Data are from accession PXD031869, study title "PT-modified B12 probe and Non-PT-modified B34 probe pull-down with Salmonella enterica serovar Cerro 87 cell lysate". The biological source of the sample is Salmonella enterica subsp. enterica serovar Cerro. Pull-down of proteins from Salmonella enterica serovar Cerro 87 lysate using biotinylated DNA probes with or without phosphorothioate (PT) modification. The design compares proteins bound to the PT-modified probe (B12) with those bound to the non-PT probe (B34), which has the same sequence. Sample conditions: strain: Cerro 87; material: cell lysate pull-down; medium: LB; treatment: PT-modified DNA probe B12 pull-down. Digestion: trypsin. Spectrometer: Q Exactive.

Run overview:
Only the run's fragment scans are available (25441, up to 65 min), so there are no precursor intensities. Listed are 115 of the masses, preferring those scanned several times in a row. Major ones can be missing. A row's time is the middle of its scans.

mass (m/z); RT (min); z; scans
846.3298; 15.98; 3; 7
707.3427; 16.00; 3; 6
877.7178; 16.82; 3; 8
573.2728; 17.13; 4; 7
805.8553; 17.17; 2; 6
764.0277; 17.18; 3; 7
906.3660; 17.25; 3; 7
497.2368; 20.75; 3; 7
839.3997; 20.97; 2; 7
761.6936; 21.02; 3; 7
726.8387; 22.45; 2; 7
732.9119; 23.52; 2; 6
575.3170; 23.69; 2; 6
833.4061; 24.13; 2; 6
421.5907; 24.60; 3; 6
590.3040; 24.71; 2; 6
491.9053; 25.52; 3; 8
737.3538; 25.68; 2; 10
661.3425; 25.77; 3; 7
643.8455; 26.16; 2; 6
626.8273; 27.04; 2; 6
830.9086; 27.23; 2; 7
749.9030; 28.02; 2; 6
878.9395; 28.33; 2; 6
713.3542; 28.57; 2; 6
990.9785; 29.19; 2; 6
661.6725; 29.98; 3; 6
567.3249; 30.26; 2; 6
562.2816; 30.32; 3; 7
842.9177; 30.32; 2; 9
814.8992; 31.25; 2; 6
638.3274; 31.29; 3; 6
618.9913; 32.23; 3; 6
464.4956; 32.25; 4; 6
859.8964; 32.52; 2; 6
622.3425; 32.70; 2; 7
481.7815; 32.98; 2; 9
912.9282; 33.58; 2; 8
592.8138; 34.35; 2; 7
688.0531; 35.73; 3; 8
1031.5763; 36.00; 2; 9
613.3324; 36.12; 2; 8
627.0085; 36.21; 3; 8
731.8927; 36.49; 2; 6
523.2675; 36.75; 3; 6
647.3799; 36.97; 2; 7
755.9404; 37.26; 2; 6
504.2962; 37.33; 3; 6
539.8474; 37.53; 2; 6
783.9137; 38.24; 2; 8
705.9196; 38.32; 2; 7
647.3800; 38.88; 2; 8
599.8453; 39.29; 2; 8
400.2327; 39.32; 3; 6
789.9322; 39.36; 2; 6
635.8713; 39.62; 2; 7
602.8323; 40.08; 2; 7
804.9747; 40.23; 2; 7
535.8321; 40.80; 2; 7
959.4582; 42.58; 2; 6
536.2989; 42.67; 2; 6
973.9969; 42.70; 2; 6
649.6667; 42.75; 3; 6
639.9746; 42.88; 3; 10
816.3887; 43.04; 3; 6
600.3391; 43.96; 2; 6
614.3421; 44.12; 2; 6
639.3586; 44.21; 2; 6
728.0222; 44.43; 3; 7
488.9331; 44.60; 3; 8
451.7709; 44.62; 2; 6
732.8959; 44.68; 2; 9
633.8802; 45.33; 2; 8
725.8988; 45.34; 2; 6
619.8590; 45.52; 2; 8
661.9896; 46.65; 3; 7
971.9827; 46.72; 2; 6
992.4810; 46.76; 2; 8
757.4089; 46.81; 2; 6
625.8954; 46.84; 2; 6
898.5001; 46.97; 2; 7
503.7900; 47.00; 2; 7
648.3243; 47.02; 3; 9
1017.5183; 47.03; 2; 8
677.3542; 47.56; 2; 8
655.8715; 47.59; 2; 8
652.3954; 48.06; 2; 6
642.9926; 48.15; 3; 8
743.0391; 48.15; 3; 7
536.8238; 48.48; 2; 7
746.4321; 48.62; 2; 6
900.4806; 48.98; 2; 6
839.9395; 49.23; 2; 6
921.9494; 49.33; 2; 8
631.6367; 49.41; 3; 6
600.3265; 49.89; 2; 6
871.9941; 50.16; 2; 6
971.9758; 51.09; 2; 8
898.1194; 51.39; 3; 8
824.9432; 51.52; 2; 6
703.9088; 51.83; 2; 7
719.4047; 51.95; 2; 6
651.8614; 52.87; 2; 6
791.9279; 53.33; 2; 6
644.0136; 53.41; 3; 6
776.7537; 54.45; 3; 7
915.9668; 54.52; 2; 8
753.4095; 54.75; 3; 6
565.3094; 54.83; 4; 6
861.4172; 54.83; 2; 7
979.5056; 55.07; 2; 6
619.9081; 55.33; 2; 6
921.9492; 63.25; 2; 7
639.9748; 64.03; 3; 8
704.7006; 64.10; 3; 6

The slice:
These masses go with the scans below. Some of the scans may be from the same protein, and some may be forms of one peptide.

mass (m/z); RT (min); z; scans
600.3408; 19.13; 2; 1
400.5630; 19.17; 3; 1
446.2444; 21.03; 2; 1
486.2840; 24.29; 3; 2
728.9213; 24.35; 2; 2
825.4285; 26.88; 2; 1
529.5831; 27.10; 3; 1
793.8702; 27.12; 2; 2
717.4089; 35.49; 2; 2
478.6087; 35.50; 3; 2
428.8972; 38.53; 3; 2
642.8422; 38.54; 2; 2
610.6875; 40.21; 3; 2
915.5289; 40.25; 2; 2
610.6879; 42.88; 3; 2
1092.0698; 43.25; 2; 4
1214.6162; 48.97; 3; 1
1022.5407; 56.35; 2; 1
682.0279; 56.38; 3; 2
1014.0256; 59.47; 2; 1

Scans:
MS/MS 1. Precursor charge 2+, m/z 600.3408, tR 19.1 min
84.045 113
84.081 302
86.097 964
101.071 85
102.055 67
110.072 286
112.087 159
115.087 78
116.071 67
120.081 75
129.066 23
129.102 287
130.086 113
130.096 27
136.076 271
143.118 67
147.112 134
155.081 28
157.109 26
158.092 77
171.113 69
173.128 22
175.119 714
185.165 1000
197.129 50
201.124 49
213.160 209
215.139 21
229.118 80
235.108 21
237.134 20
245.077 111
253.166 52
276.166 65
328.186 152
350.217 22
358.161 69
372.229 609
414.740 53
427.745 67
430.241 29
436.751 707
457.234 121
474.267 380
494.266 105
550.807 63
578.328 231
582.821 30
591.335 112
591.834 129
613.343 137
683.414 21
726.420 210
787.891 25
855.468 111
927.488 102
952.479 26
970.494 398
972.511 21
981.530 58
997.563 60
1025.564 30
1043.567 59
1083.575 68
Possible sequences:
1. VIDELRPTTR (99%)
Matched peaks: {"y1": 175.119, "y2": 276.166, "y4": 474.267, "y6^2": 372.229, "y7^2": 436.751, "y8^2": 494.266, "y9^2": 550.807, "b2": 213.160, "b3": 328.186, "b4": 457.234, "b6": 726.420, "b9": 1025.564, "y1-H2O": 157.109, "y1-NH3": 158.092, "y5-NH3": 613.343, "y7-NH3": 855.468, "y7-H2O^2": 427.745, "y8-NH3": 970.494, "y9-NH3": 1083.575, "a2": 185.165, "a9": 997.563, "precursor-H2O^2": 591.335, "internal ID-CO": 201.124, "internal ID": 229.118, "internal DE": 245.077, "internal IDE": 358.161, "imm(E-H2O)": 84.045, "imm(L/I)": 86.097, "imm(E)": 102.055, "imm(R-NH3)": 112.087, "precursor-H2O^2 iso1": 591.834}

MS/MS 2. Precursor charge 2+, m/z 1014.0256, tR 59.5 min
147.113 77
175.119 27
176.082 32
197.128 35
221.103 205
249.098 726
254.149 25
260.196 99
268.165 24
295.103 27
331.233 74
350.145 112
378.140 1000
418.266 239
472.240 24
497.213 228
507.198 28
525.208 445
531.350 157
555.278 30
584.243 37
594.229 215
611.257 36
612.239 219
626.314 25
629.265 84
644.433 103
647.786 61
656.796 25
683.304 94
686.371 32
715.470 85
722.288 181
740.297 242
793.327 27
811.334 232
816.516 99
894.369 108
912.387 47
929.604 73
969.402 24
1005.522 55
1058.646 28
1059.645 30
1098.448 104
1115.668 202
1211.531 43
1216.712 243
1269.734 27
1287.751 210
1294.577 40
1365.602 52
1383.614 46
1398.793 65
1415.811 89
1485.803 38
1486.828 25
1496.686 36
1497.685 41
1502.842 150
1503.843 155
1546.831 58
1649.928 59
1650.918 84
Possible sequences:
1. [-17.0265]-QHEFSQATGELTALLSAIK (99%)
Matched peaks: {"y1": 147.113, "y2": 260.196, "y3": 331.233, "y4": 418.266, "y5": 531.350, "y6": 644.433, "y7": 715.470, "y8": 816.516, "y9": 929.604, "y10": 1058.646, "y11": 1115.668, "y12": 1216.712, "y13": 1287.751, "y14": 1415.811, "y15": 1502.842, "b2": 249.098, "b3": 378.140, "b4": 525.208, "b5": 612.239, "b6": 740.297, "b7": 811.334, "b8": 912.387, "b9": 969.402, "b10": 1098.448, "b11": 1211.531, "b12^2": 656.796, "b13": 1383.614, "y13-H2O": 1269.734, "y14-NH3": 1398.793, "y15-NH3": 1485.803, "b4-H2O": 507.198, "b5-H2O": 594.229, "b6-H2O": 722.288, "b7-H2O": 793.327, "b8-H2O": 894.369, "b12-H2O": 1294.577, "b12-H2O^2": 647.786, "b13-H2O": 1365.602, "b13-H2O^2": 683.304, "a2": 221.103, "a3": 350.145, "a4": 497.213, "a5": 584.243, "y10 iso1": 1059.645, "y15 iso1": 1503.843}

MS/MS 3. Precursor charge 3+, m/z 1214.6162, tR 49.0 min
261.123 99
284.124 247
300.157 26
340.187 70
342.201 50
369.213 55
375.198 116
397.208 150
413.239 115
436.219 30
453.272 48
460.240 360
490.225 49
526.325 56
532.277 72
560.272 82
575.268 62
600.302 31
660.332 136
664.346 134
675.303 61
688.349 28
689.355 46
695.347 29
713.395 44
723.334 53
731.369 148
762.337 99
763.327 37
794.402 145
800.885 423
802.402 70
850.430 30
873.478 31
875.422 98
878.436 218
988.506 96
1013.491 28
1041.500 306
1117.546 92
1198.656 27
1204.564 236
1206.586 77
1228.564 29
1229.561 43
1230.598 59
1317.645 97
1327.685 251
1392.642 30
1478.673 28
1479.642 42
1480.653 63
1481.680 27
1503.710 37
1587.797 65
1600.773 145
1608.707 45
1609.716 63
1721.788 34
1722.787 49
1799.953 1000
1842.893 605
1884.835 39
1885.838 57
Possible sequences: none found

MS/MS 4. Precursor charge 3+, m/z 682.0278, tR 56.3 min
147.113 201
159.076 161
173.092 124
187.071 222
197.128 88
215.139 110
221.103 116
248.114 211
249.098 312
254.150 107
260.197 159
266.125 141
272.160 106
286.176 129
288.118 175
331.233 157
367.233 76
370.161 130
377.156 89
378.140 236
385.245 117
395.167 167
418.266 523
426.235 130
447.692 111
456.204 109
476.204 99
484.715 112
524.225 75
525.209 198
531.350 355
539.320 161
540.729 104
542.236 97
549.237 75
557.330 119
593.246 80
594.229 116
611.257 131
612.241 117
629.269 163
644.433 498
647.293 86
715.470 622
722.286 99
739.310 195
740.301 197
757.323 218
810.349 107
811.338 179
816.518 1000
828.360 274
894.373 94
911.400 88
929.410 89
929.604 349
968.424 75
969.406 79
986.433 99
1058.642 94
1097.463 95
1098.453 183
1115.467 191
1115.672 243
Against scan 2, the neutral mass is about 17.02 Da heavier. Shared peaks include scan 2's y4, y5, y6, y7, y8, y9, y10 and y11. Shifted by that mass: scan 2's b2 to 266.125, b3 to 395.167, b4 to 542.236, b5 to 629.269, b6 to 757.323.
Possible sequences:
1. QHEFSQATGELTALLSAIK (99%)
Matched peaks: {"y1": 147.113, "y2": 260.197, "y3": 331.233, "y4": 418.266, "y5": 531.350, "y6": 644.433, "y7": 715.470, "y8": 816.518, "y9": 929.604, "y10": 1058.642, "y11": 1115.672, "b2": 266.125, "b3": 395.167, "b4": 542.236, "b5": 629.269, "b6": 757.323, "b7": 828.360, "b8": 929.410, "b9": 986.433, "b10": 1115.467, "b2-H2O": 248.114, "b2-NH3": 249.098, "b3-H2O": 377.156, "b3-NH3": 378.140, "b4-H2O": 524.225, "b4-NH3": 525.209, "b5-H2O": 611.257, "b5-NH3": 612.241, "b6-H2O": 739.310, "b6-NH3": 740.301, "b6-H2O^2": 370.161, "b7-H2O": 810.349, "b7-NH3": 811.338, "b8-H2O": 911.400, "b8-H2O^2": 456.204, "b9-H2O": 968.424, "b9-NH3": 969.406, "b9-H2O^2": 484.715, "b10-H2O": 1097.463, "b10-NH3": 1098.453, "b10-H2O^2": 549.237, "internal TG": 159.076, "internal AT": 173.092, "internal GE": 187.071, "internal LT-H2O": 197.128, "internal LT": 215.139, "internal LSA-H2O": 254.150, "internal LSA": 272.160, "internal LTA": 286.176, "internal TGE": 288.118, "internal ALLS": 385.245}

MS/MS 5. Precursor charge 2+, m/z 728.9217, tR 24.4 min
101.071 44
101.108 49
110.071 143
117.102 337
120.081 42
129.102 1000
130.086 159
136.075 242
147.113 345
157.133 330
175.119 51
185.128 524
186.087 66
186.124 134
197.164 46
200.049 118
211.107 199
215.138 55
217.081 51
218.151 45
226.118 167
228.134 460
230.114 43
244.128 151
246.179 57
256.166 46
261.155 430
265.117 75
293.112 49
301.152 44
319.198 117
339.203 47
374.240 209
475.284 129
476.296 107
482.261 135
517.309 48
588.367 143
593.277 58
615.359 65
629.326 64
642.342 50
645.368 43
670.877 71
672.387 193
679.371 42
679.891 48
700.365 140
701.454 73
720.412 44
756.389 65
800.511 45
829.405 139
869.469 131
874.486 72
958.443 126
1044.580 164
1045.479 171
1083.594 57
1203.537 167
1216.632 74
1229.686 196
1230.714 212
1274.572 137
Possible sequences:
1. VQGKDEVILTLNK (99%)
Matched peaks: {"y1": 147.113, "y2": 261.155, "y3": 374.240, "y4": 475.284, "y5": 588.367, "y6": 701.454, "y7": 800.511, "y9": 1044.580, "y11": 1229.686, "y11^2": 615.359, "b2": 228.134, "b7": 756.389, "b8": 869.469, "b10": 1083.594, "y1-H2O": 129.102, "y1-NH3": 130.086, "y2-NH3": 244.128, "y12-NH3^2": 670.877, "b2-NH3": 211.107, "precursor-NH3^2": 720.412, "imm(Q)": 101.071, "imm(K)": 101.108}

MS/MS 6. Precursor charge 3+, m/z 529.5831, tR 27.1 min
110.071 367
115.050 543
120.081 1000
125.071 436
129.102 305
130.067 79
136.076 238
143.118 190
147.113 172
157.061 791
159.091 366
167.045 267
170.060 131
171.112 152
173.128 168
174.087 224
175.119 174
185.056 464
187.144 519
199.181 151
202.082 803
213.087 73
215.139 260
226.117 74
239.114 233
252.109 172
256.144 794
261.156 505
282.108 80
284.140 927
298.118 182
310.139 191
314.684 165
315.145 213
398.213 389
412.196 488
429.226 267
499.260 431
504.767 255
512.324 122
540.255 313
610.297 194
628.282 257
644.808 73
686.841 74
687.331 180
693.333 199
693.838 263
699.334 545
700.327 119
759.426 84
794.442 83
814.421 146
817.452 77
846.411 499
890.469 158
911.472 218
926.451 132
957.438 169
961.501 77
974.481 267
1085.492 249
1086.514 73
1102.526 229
Possible sequences:
1. SNPWQQFAETHNK (99%)
Matched peaks: {"y1": 147.113, "y2": 261.156, "y3": 398.213, "y4": 499.260, "y6": 699.334, "y7": 846.411, "y8": 974.481, "y9": 1102.526, "y10^2": 644.808, "y11^2": 693.333, "b2": 202.082, "y1-H2O": 129.102, "y5-H2O": 610.297, "y8-NH3": 957.438, "y9-NH3": 1085.492, "b2-NH3": 185.056, "b3-NH3": 282.108, "a2": 174.087, "internal TH": 239.114, "internal HN": 252.109, "internal PW-CO": 256.144, "internal PW": 284.140, "internal WQ": 315.145, "internal PWQ": 412.196, "internal PWQQ": 540.255, "imm(H)": 110.071, "imm(F)": 120.081, "imm(W)": 159.091, "y11^2 iso1": 693.838}

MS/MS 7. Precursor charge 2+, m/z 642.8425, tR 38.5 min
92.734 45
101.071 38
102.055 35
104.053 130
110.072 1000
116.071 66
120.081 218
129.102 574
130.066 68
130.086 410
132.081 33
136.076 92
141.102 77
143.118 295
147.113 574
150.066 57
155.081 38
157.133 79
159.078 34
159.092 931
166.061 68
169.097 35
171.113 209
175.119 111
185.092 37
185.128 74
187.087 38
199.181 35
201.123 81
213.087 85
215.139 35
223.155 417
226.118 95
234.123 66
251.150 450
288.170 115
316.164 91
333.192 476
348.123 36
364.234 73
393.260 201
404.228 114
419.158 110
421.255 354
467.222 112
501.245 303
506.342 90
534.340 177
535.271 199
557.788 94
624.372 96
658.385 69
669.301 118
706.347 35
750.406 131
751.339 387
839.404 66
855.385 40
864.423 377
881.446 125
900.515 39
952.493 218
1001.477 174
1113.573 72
Possible sequences:
1. GLLHITDMAWK (99%)
Matched peaks: {"y1": 147.113, "y2": 333.192, "y3": 404.228, "y4": 535.271, "y6": 751.339, "y7": 864.423, "y8": 1001.477, "y8^2": 501.245, "y9^2": 557.788, "b2": 171.113, "b4": 421.255, "b5": 534.340, "b7": 750.406, "b8": 881.446, "b9": 952.493, "y1-H2O": 129.102, "y1-NH3": 130.086, "y2-NH3": 316.164, "a2": 143.118, "a4": 393.260, "a5": 506.342, "internal IT": 215.139, "internal LH-CO": 223.155, "internal LH": 251.150, "internal TDM": 348.123, "internal LLH": 364.234, "internal TDMA": 419.158, "internal HITD": 467.222, "imm(M)": 104.053, "imm(H)": 110.072, "imm(W)": 159.092}

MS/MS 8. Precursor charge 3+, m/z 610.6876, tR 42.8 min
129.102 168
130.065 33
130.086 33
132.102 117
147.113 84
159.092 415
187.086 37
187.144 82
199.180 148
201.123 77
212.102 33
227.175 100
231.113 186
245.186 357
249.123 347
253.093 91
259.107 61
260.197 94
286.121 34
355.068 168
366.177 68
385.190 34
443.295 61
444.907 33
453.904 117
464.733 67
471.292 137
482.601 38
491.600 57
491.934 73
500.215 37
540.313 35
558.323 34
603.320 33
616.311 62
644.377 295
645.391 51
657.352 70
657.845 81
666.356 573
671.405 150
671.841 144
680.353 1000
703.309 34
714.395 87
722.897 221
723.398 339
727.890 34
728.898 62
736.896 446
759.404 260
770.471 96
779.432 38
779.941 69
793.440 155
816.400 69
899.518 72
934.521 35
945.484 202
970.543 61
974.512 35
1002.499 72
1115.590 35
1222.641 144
Possible sequences:
1. KGTAISLVEAHDHLLLL (99%)
Matched peaks: {"y1": 132.102, "y2": 245.186, "b5": 471.292, "b6": 558.323, "b7": 671.405, "b8": 770.471, "b9": 899.518, "b12": 1222.641, "b13^2": 680.353, "b14^2": 736.896, "b15^2": 793.440, "y2-H2O": 227.175, "b6-H2O": 540.313, "b13-NH3^2": 671.841, "b14-H2O^2": 727.890, "a5": 443.295, "internal DHL": 366.177}

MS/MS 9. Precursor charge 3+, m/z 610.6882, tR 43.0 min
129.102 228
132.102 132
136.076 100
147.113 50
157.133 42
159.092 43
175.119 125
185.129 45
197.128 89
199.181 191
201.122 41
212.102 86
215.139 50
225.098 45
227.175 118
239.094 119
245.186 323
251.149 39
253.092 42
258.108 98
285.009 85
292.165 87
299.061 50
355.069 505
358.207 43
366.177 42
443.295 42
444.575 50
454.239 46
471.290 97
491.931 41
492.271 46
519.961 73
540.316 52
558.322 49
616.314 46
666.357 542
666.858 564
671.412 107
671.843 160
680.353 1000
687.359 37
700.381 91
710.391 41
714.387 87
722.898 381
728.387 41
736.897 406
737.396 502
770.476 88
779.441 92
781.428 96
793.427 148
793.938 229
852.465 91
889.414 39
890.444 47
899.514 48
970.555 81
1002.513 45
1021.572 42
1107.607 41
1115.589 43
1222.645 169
The same precursor as scan 8 and at about the same time. Recurring here: scan 8's b8, b9, b12, b13^2, b14^2, b15^2, y1 and y2.
Possible sequences:
1. KGTAISLVEAHDHLLLL (99%)
Matched peaks: {"y1": 132.102, "y2": 245.186, "b4": 358.207, "b5": 471.290, "b6": 558.322, "b7": 671.412, "b8": 770.476, "b9": 899.514, "b10": 970.555, "b11": 1107.607, "b12": 1222.645, "b13^2": 680.353, "b14^2": 736.897, "b15^2": 793.427, "y2-H2O": 227.175, "b6-H2O": 540.316, "b13-NH3^2": 671.843, "b14-NH3^2": 728.387, "a5": 443.295, "internal DHL": 366.177, "b14^2 iso1": 737.396}

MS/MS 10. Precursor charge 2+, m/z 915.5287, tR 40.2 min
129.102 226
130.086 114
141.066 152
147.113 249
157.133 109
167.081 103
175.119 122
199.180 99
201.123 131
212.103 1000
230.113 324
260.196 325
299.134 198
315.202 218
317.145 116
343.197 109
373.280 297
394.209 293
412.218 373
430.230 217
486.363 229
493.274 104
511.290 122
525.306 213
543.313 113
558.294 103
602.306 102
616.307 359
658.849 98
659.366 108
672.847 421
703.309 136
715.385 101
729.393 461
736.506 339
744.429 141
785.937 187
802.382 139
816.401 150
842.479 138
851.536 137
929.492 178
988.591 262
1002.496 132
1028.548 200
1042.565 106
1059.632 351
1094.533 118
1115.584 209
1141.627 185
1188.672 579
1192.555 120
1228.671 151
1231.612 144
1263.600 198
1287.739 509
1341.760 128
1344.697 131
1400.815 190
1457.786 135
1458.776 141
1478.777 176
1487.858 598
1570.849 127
Possible sequences:
1. GTAISLVEAHDHLLLLK (99%)
Matched peaks: {"y1": 147.113, "y2": 260.196, "y3": 373.280, "y4": 486.363, "y6": 736.506, "y7": 851.536, "y8": 988.591, "y9": 1059.632, "y10": 1188.672, "y11": 1287.739, "y12": 1400.815, "y13": 1487.858, "y13^2": 744.429, "b3": 230.113, "b4": 343.197, "b5": 430.230, "b6": 543.313, "b11": 1094.533, "b12": 1231.612, "b12^2": 616.307, "b13": 1344.697, "b13^2": 672.847, "b14": 1457.786, "b14^2": 729.393, "b15": 1570.849, "b15^2": 785.937, "b16^2": 842.479, "y1-H2O": 129.102, "y1-NH3": 130.086, "b2-H2O": 141.066, "b3-H2O": 212.103, "b5-H2O": 412.218, "b6-H2O": 525.306, "a4": 315.202, "internal IS": 201.123}

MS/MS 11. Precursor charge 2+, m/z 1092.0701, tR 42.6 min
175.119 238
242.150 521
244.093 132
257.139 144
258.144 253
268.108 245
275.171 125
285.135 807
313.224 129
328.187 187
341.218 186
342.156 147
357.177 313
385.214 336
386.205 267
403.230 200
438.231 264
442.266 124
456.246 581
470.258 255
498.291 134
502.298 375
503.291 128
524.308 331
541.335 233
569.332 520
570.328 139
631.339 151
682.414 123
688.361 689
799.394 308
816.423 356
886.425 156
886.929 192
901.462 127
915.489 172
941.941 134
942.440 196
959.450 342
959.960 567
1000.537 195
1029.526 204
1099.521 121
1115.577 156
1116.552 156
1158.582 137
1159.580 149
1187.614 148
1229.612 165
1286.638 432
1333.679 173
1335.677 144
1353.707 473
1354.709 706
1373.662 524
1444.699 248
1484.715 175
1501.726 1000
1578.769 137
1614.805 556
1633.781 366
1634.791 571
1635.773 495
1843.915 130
Possible sequences:
1. AGLVDILGASGAENVQGEVQQK (99%)
Matched peaks: {"y2": 275.171, "y3": 403.230, "y4": 502.298, "y5": 631.339, "y6": 688.361, "y7": 816.423, "y8": 915.489, "y9": 1029.526, "y10": 1158.582, "y11": 1229.612, "y12": 1286.638, "y13": 1373.662, "y14": 1444.699, "y15": 1501.726, "y16": 1614.805, "b3": 242.150, "b4": 341.218, "b5": 456.246, "b6": 569.332, "b7": 682.414, "y2-NH3": 258.144, "y3-NH3": 386.205, "y7-NH3": 799.394, "b5-H2O": 438.231, "a4": 313.224, "a6": 541.335, "internal EN": 244.093, "internal LVD": 328.187, "internal EVQ": 357.177, "y10 iso1": 1159.580}

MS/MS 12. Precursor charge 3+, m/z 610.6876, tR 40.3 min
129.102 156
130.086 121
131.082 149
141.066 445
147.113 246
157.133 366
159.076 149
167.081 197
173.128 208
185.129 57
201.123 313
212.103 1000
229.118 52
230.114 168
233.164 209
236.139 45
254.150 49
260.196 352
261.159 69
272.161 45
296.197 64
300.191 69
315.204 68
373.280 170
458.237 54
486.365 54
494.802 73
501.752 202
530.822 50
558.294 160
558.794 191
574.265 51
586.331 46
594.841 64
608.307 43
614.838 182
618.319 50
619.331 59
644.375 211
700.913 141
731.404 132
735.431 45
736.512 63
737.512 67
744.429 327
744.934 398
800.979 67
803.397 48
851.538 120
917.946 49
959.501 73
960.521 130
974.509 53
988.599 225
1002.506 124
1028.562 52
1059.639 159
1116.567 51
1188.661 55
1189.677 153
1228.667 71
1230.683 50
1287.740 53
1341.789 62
Same neutral mass as scan 10, in a different charge state and at about the same time. Shared peaks include scan 10's y4, y6, y7, y8, y9, y10, y11 and y13^2.
Possible sequences:
1. GTAISLVEAHDHLLLLK (99%)
Matched peaks: {"y1": 147.113, "y2": 260.196, "y3": 373.280, "y4": 486.365, "y6": 736.512, "y7": 851.538, "y8": 988.599, "y8^2": 494.802, "y9": 1059.639, "y10": 1188.661, "y10^2": 594.841, "y11": 1287.740, "y11^2": 644.375, "y12^2": 700.913, "y13^2": 744.429, "y14^2": 800.979, "b2": 159.076, "b3": 230.114, "y1-H2O": 129.102, "y1-NH3": 130.086, "y10-NH3^2": 586.331, "y13-H2O^2": 735.431, "b2-H2O": 141.066, "b3-H2O": 212.103, "a2": 131.082, "internal AI-CO": 157.133, "internal IS-CO": 173.128, "internal AI": 185.129, "internal IS": 201.123, "internal VE": 229.118, "internal AIS-H2O": 254.150, "internal AIS": 272.161, "internal SLV": 300.191, "y13^2 iso1": 744.934}

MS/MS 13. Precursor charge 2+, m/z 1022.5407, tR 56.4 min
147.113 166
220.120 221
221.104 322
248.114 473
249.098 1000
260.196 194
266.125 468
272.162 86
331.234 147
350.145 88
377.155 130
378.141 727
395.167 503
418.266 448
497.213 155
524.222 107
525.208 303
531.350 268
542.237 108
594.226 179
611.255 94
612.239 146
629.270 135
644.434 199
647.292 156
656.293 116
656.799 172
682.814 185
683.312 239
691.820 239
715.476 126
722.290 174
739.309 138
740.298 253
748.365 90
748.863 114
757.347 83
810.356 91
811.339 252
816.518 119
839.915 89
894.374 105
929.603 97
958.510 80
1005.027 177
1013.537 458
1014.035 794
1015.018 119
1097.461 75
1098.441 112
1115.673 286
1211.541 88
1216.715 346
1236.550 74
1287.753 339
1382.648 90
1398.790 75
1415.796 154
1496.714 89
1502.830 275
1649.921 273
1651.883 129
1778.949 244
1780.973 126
The same neutral mass as scan 4, in a different charge state and at about the same time. Recurring here: that scan's y3, y4, y5, y6, y7, y8, y9 and y11.
Possible sequences:
1. QHEFSQATGELTALLSAIK (99%)
Matched peaks: {"y1": 147.113, "y2": 260.196, "y3": 331.234, "y4": 418.266, "y5": 531.350, "y6": 644.434, "y7": 715.476, "y8": 816.518, "y9": 929.603, "y11": 1115.673, "y12": 1216.715, "y13": 1287.753, "y15": 1502.830, "y16": 1649.921, "y17": 1778.949, "y18^2": 958.510, "b2": 266.125, "b3": 395.167, "b4": 542.237, "b5": 629.270, "y14-NH3": 1398.790, "b2-H2O": 248.114, "b2-NH3": 249.098, "b3-H2O": 377.155, "b3-NH3": 378.141, "b4-H2O": 524.222, "b4-NH3": 525.208, "b5-H2O": 611.255, "b5-NH3": 612.239, "b6-H2O": 739.309, "b6-NH3": 740.298, "b7-H2O": 810.356, "b7-NH3": 811.339, "b10-H2O": 1097.461, "b10-NH3": 1098.441, "b11-NH3": 1211.541, "b12-NH3^2": 656.799, "b13-H2O^2": 691.820, "b14-NH3": 1496.714, "b14-H2O^2": 748.365, "precursor-H2O^2": 1013.537, "precursor-NH3^2": 1014.035, "internal LSA": 272.162, "b14-H2O^2 iso1": 748.863}

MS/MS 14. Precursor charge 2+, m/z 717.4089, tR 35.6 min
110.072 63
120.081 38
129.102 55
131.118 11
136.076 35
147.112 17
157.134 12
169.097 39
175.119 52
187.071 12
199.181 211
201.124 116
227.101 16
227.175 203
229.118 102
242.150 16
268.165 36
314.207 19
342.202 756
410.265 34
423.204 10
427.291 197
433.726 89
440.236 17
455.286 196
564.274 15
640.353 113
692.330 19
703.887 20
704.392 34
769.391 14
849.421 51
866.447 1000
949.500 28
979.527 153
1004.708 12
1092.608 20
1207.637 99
Possible sequences:
1. ILDIIPESLHQR (99%)
Matched peaks: {"y1": 175.119, "y3": 440.236, "y5": 640.353, "y6": 769.391, "y7": 866.447, "y7^2": 433.726, "y8": 979.527, "y9": 1092.608, "y10": 1207.637, "b2": 227.175, "b3": 342.202, "b4": 455.286, "y3-NH3": 423.204, "y7-NH3": 849.421, "a2": 199.181, "a3": 314.207, "a4": 427.291, "internal SL": 201.124, "internal PE": 227.101, "internal LD": 229.118, "internal PESLH": 564.274, "imm(H)": 110.072}

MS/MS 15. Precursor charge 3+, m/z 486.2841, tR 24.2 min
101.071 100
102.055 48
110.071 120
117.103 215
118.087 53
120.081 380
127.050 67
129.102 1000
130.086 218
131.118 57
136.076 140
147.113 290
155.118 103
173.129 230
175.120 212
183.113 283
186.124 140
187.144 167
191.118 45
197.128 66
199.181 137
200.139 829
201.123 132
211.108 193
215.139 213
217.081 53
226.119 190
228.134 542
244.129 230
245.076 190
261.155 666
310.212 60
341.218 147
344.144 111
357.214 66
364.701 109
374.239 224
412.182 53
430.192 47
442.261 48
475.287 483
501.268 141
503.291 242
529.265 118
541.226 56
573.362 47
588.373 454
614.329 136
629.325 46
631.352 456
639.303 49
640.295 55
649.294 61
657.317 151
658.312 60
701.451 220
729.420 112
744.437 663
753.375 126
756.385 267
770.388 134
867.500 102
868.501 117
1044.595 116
Same neutral mass as scan 5, in a different charge state and at about the same time. The peaks in common include scan 5's b7, y1, y2, y3, y4, y5, y6 and y9.
Possible sequences:
1. VQGKDEVILTLNK (99%)
Matched peaks: {"y1": 147.113, "y2": 261.155, "y3": 374.239, "y4": 475.287, "y5": 588.373, "y6": 701.451, "y9": 1044.595, "b2": 228.134, "b6": 657.317, "b7": 756.385, "y1-H2O": 129.102, "y1-NH3": 130.086, "y2-NH3": 244.129, "y3-NH3": 357.214, "b2-NH3": 211.108, "b6-H2O": 639.303, "b6-NH3": 640.295, "a2": 200.139, "a6": 629.325, "internal GK": 186.124, "internal LT-CO": 187.144, "internal LT-H2O": 197.128, "internal LT": 215.139, "internal DE-CO": 217.081, "internal DE": 245.076, "internal DEV": 344.144, "internal GKDE": 430.192, "imm(Q)": 101.071, "imm(E)": 102.055}

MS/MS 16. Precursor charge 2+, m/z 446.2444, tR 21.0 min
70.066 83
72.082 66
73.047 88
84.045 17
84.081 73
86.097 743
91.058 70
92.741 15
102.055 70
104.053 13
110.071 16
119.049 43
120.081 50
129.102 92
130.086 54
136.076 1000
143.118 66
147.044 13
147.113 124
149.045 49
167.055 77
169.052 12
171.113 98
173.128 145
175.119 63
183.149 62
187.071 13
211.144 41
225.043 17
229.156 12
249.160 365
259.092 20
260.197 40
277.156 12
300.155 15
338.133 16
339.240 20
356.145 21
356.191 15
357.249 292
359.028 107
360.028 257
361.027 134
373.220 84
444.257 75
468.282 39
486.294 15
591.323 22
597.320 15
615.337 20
Possible sequences:
1. YIEEPLK (99%)
Matched peaks: {"y1": 147.113, "y2": 260.197, "y3": 357.249, "y4": 486.294, "y5": 615.337, "b2": 277.156, "y1-H2O": 129.102, "y1-NH3": 130.086, "y3-H2O": 339.240, "y4-H2O": 468.282, "y5-H2O": 597.320, "a2": 249.160, "internal PL-CO": 183.149, "internal PL": 211.144, "internal EE": 259.092, "internal EEP-H2O": 338.133, "internal EEP": 356.145, "imm(P)": 70.066, "imm(E-H2O)": 84.045, "imm(K-NH3)": 84.081, "imm(L/I)": 86.097, "imm(E)": 102.055, "imm(Y)": 136.076}

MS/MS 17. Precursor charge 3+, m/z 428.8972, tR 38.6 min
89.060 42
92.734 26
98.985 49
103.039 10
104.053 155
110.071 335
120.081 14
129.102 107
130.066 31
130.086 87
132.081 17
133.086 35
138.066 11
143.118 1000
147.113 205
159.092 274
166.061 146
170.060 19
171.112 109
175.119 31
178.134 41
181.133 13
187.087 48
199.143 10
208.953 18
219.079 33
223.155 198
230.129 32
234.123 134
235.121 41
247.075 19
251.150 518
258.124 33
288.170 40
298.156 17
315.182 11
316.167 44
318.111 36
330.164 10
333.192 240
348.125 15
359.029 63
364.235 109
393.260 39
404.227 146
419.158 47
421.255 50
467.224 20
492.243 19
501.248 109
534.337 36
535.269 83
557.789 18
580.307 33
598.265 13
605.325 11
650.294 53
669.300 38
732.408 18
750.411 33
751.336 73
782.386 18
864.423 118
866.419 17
The same neutral mass as scan 7, in a different charge state and at about the same time. Recurring here: that scan's y1, y2, y3, y4, y6, y7, y8^2 and y9^2.
Possible sequences:
1. GLLHITDMAWK (99%)
Matched peaks: {"y1": 147.113, "y2": 333.192, "y3": 404.227, "y4": 535.269, "y5": 650.294, "y6": 751.336, "y7": 864.423, "y8^2": 501.248, "y9^2": 557.789, "b2": 171.112, "b4": 421.255, "b5": 534.337, "b7": 750.411, "y1-H2O": 129.102, "y1-NH3": 130.086, "y2-H2O": 315.182, "y2-NH3": 316.167, "y8-H2O^2": 492.243, "y10-H2O^2": 605.325, "b7-H2O": 732.408, "a2": 143.118, "a4": 393.260, "internal DM-CO": 219.079, "internal LH-CO": 223.155, "internal AW-CO": 230.129, "internal DM": 247.075, "internal LH": 251.150, "internal AW": 258.124, "internal DMA": 318.111, "internal ITD": 330.164, "internal LLH": 364.235, "internal TDMA": 419.158, "internal HITD": 467.224, "imm(M)": 104.053, "imm(H)": 110.071, "imm(W)": 159.092}

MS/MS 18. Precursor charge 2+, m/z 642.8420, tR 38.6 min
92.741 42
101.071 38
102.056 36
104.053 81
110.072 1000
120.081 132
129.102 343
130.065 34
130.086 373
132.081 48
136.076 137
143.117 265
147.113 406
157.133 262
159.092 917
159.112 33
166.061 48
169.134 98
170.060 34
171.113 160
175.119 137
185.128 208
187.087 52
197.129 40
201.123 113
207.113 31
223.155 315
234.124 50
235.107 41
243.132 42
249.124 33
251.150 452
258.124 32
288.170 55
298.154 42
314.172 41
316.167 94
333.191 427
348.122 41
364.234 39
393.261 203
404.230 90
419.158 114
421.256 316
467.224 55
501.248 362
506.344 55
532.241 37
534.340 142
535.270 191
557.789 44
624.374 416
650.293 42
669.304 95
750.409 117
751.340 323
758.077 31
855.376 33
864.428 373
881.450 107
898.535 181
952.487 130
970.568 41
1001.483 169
The same neutral mass as scan 17, at another charge and at about the same time. The peaks in common include that scan's y2, y3, y4, y5, y6, y7, y8^2 and y9^2.
Possible sequences:
1. GLLHITDMAWK (99%)
Matched peaks: {"y1": 147.113, "y2": 333.191, "y3": 404.230, "y4": 535.270, "y5": 650.293, "y6": 751.340, "y7": 864.428, "y8": 1001.483, "y8^2": 501.248, "y9^2": 557.789, "b2": 171.113, "b4": 421.256, "b5": 534.340, "b7": 750.409, "b8": 881.450, "b9": 952.487, "y1-H2O": 129.102, "y1-NH3": 130.086, "y2-NH3": 316.167, "a2": 143.117, "a4": 393.261, "a5": 506.344, "internal LH-CO": 223.155, "internal LH": 251.150, "internal AW": 258.124, "internal TDM": 348.122, "internal LLH": 364.234, "internal TDMA": 419.158, "internal HITD": 467.224, "imm(M)": 104.053, "imm(H)": 110.072, "imm(W)": 159.092}

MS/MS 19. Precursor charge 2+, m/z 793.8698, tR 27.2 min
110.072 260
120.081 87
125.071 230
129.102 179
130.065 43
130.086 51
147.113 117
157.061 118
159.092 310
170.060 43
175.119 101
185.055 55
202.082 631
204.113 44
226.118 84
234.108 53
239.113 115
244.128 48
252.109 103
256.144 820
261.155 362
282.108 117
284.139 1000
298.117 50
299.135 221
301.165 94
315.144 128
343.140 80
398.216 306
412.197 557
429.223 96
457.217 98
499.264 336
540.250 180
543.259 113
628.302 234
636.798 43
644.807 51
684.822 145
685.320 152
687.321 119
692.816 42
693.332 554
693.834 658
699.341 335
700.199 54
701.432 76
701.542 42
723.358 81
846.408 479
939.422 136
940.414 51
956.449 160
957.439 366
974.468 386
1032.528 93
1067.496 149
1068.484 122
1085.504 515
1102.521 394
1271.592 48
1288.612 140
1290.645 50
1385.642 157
The same neutral mass as scan 6, in a different charge state and at about the same time. Shared peaks include scan 6's y3, y4, y6, y7, y8, y9, y10^2 and y11^2.
Possible sequences:
1. SNPWQQFAETHNK (99%)
Matched peaks: {"y1": 147.113, "y2": 261.155, "y3": 398.216, "y4": 499.264, "y5": 628.302, "y6": 699.341, "y7": 846.408, "y8": 974.468, "y9": 1102.521, "y10": 1288.612, "y10^2": 644.807, "y11^2": 693.332, "b2": 202.082, "b3": 299.135, "y1-H2O": 129.102, "y1-NH3": 130.086, "y2-NH3": 244.128, "y8-H2O": 956.449, "y8-NH3": 957.439, "y9-NH3": 1085.504, "y9-NH3^2": 543.259, "y11-NH3^2": 684.822, "b2-NH3": 185.055, "b3-NH3": 282.108, "internal TH": 239.113, "internal HN": 252.109, "internal PW-CO": 256.144, "internal PW": 284.139, "internal WQ": 315.144, "internal PWQ": 412.197, "internal PWQQF": 687.321, "imm(H)": 110.072, "imm(F)": 120.081, "imm(W)": 159.092, "y11-NH3^2 iso1": 685.320, "y11^2 iso1": 693.834}

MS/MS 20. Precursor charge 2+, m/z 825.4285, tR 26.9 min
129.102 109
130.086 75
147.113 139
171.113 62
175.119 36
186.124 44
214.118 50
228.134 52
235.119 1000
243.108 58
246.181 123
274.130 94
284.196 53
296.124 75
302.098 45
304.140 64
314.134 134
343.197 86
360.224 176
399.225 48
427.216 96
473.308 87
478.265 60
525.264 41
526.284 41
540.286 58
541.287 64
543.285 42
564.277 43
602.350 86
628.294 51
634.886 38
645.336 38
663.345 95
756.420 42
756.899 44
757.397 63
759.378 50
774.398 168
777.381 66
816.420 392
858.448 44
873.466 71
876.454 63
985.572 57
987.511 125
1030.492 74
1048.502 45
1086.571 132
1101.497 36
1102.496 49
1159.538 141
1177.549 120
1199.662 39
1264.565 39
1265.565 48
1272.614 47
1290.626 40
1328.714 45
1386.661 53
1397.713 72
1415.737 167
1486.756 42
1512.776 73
Possible sequences:
1. HPSEIVNVGDEINVK (99%)
Matched peaks: {"y1": 147.113, "y2": 246.181, "y3": 360.224, "y4": 473.308, "y5": 602.350, "y7": 774.398, "y8": 873.466, "y9": 987.511, "y10": 1086.571, "y11": 1199.662, "y12": 1328.714, "y13": 1415.737, "y14": 1512.776, "y14^2": 756.899, "b2": 235.119, "b5": 564.277, "b6": 663.345, "b7": 777.381, "b8": 876.454, "b10": 1048.502, "b11": 1177.549, "b12": 1290.626, "y1-H2O": 129.102, "y1-NH3": 130.086, "y3-NH3": 343.197, "b3-H2O": 304.140, "b6-H2O": 645.336, "b7-H2O": 759.378, "b8-H2O": 858.448, "b10-H2O": 1030.492, "b11-H2O": 1159.538, "b12-H2O": 1272.614, "b13-H2O": 1386.661, "precursor-H2O^2": 816.420, "internal VN-CO": 186.124, "internal VN": 214.118, "internal IN": 228.134, "internal PSE-H2O": 296.124, "internal GDE": 302.098, "internal PSE": 314.134, "internal PSEI": 427.216, "internal PSEIV": 526.284, "y14^2 iso1": 757.397}

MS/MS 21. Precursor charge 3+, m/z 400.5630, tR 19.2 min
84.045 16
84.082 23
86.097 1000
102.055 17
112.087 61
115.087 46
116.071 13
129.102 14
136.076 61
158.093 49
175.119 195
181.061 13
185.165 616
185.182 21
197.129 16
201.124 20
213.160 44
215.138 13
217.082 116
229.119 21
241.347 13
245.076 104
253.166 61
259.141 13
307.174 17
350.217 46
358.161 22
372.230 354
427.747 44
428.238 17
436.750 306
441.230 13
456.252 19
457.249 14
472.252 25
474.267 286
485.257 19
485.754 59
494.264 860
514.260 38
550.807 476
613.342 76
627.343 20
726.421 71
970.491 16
Same neutral mass as scan 1, in a different charge state and at about the same time. Recurring here: scan 1's b2, b6, y1, y4, y6^2, y7^2, y8^2 and y9^2.
Possible sequences:
1. VIDELRPTTR (99%)
Matched peaks: {"y1": 175.119, "y4": 474.267, "y6^2": 372.230, "y7^2": 436.750, "y8^2": 494.264, "y9^2": 550.807, "b2": 213.160, "b6": 726.421, "y1-NH3": 158.093, "y2-NH3": 259.141, "y4-H2O": 456.252, "y5-NH3": 613.342, "y5-NH3^2": 307.174, "y7-H2O^2": 427.747, "y7-NH3^2": 428.238, "y8-NH3": 970.491, "y8-H2O^2": 485.257, "y8-NH3^2": 485.754, "a2": 185.165, "internal ID-CO": 201.124, "internal DE-CO": 217.082, "internal ID": 229.119, "internal DE": 245.076, "internal IDE": 358.161, "internal DELR": 514.260, "imm(E-H2O)": 84.045, "imm(L/I)": 86.097, "imm(E)": 102.055, "imm(R-NH3)": 112.087}

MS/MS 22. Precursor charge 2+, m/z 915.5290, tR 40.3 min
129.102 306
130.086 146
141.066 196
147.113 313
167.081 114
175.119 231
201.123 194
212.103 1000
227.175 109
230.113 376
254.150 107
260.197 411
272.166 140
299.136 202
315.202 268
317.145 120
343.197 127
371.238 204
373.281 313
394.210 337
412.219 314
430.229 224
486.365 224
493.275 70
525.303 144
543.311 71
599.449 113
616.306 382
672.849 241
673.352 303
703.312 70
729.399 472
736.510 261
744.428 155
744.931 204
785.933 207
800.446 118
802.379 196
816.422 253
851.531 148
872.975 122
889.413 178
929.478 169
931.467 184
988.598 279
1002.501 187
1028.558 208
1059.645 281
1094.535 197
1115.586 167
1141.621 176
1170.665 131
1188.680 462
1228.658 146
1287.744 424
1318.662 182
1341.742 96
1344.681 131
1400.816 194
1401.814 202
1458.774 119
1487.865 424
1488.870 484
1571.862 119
Same precursor as scan 10 and at about the same time. Shared peaks include scan 10's y7, y8, y9, y10, y11, y12, y13 and y13^2.
Possible sequences:
1. GTAISLVEAHDHLLLLK (99%)
Matched peaks: {"y1": 147.113, "y2": 260.197, "y3": 373.281, "y4": 486.365, "y5": 599.449, "y6": 736.510, "y7": 851.531, "y8": 988.598, "y9": 1059.645, "y10": 1188.680, "y11": 1287.744, "y12": 1400.816, "y13": 1487.865, "y13^2": 744.428, "b3": 230.113, "b4": 343.197, "b5": 430.229, "b6": 543.311, "b11": 1094.535, "b12^2": 616.306, "b13": 1344.681, "b13^2": 672.849, "b14^2": 729.399, "b15^2": 785.933, "y1-H2O": 129.102, "y1-NH3": 130.086, "y10-H2O": 1170.665, "b2-H2O": 141.066, "b3-H2O": 212.103, "b5-H2O": 412.219, "b6-H2O": 525.303, "a4": 315.202, "internal IS": 201.123, "internal LL": 227.175, "b13^2 iso1": 673.352, "y13^2 iso1": 744.931, "y12 iso1": 1401.814, "y13 iso1": 1488.870}

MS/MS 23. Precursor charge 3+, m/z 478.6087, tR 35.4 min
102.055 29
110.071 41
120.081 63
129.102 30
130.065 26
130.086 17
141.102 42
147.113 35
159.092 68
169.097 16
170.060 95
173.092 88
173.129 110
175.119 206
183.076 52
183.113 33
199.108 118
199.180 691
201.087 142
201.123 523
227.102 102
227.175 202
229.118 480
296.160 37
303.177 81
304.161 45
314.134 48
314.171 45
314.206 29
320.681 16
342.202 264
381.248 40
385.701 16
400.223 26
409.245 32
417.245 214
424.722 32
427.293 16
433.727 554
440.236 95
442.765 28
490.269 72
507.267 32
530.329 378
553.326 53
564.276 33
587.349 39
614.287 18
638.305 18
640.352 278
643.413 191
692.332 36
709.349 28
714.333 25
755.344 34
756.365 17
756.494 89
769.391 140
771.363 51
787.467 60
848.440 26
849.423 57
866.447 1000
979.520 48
Same neutral mass as scan 14, in a different charge state and at about the same time. Recurring here: scan 14's b2, b3, y1, y3, y5, y6, y7 and y7^2.
Possible sequences:
1. ILDIIPESLHQR (99%)
Matched peaks: {"y1": 175.119, "y2": 303.177, "y3": 440.236, "y5": 640.352, "y5^2": 320.681, "y6": 769.391, "y7": 866.447, "y7^2": 433.727, "y8^2": 490.269, "b2": 227.175, "b3": 342.202, "y7-H2O": 848.440, "y7-NH3": 849.423, "y7-H2O^2": 424.722, "a2": 199.180, "a3": 314.206, "internal SL-CO": 173.129, "internal SL-H2O": 183.113, "internal PE-CO": 199.108, "internal SL": 201.123, "internal PE": 227.102, "internal LD": 229.118, "internal PES": 314.134, "internal PESLH": 564.276, "internal PESLHQ": 692.332, "imm(E)": 102.055, "imm(H)": 110.071}

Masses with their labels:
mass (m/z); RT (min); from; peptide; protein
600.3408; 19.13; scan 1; VIDELRPTTR; srmB
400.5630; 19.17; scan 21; VIDELRPTTR; srmB
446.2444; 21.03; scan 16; YIEEPLK; srmB
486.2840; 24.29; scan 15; VQGKDEVILTLNK; rpoA
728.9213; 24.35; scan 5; VQGKDEVILTLNK; rpoA
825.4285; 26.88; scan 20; HPSEIVNVGDEINVK; rpsA
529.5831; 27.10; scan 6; SNPWQQFAETHNK; rpsA
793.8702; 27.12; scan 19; SNPWQQFAETHNK; rpsA
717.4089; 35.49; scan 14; ILDIIPESLHQR; fbp
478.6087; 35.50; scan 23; ILDIIPESLHQR; fbp
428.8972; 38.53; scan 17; GLLHITDMAWK; rpsA
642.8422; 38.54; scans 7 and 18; GLLHITDMAWK; rpsA
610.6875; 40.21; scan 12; GTAISLVEAHDHLLLLK; srmB
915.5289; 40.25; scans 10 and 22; GTAISLVEAHDHLLLLK; srmB
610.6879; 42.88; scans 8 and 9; KGTAISLVEAHDHLLLL; srmB
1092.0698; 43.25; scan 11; AGLVDILGASGAENVQGEVQQK; fbp
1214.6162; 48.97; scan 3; no label; -
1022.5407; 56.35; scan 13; QHEFSQATGELTALLSAIK; fbp
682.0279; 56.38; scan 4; QHEFSQATGELTALLSAIK; fbp
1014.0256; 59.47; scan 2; [-17.0265]-QHEFSQATGELTALLSAIK; fbp

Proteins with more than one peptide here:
- Scans 1, 8, 9, 10, 12, 16, 21 and 22: 4 peptides of ATP-dependent RNA helicase SrmB (srmB, A0A2T9QD19). These scans cover residues 345-362, 366-372 and 375-384 of its 444 residues.
- Scans 2, 4, 11, 13, 14 and 23: 3 peptides of Fructose-1,6-bisphosphatase class 1 (fbp, Q8ZK67). These scans cover residues 12-30, 43-64 and 297-308 of its 332 residues.
- Scans 6, 7, 17, 18, 19 and 20: 3 peptides of 30S ribosomal protein S1 (rpsA, A0A2T9Q5Y3). These scans cover residues 216-226, 230-244 and 351-363 of its 557 residues.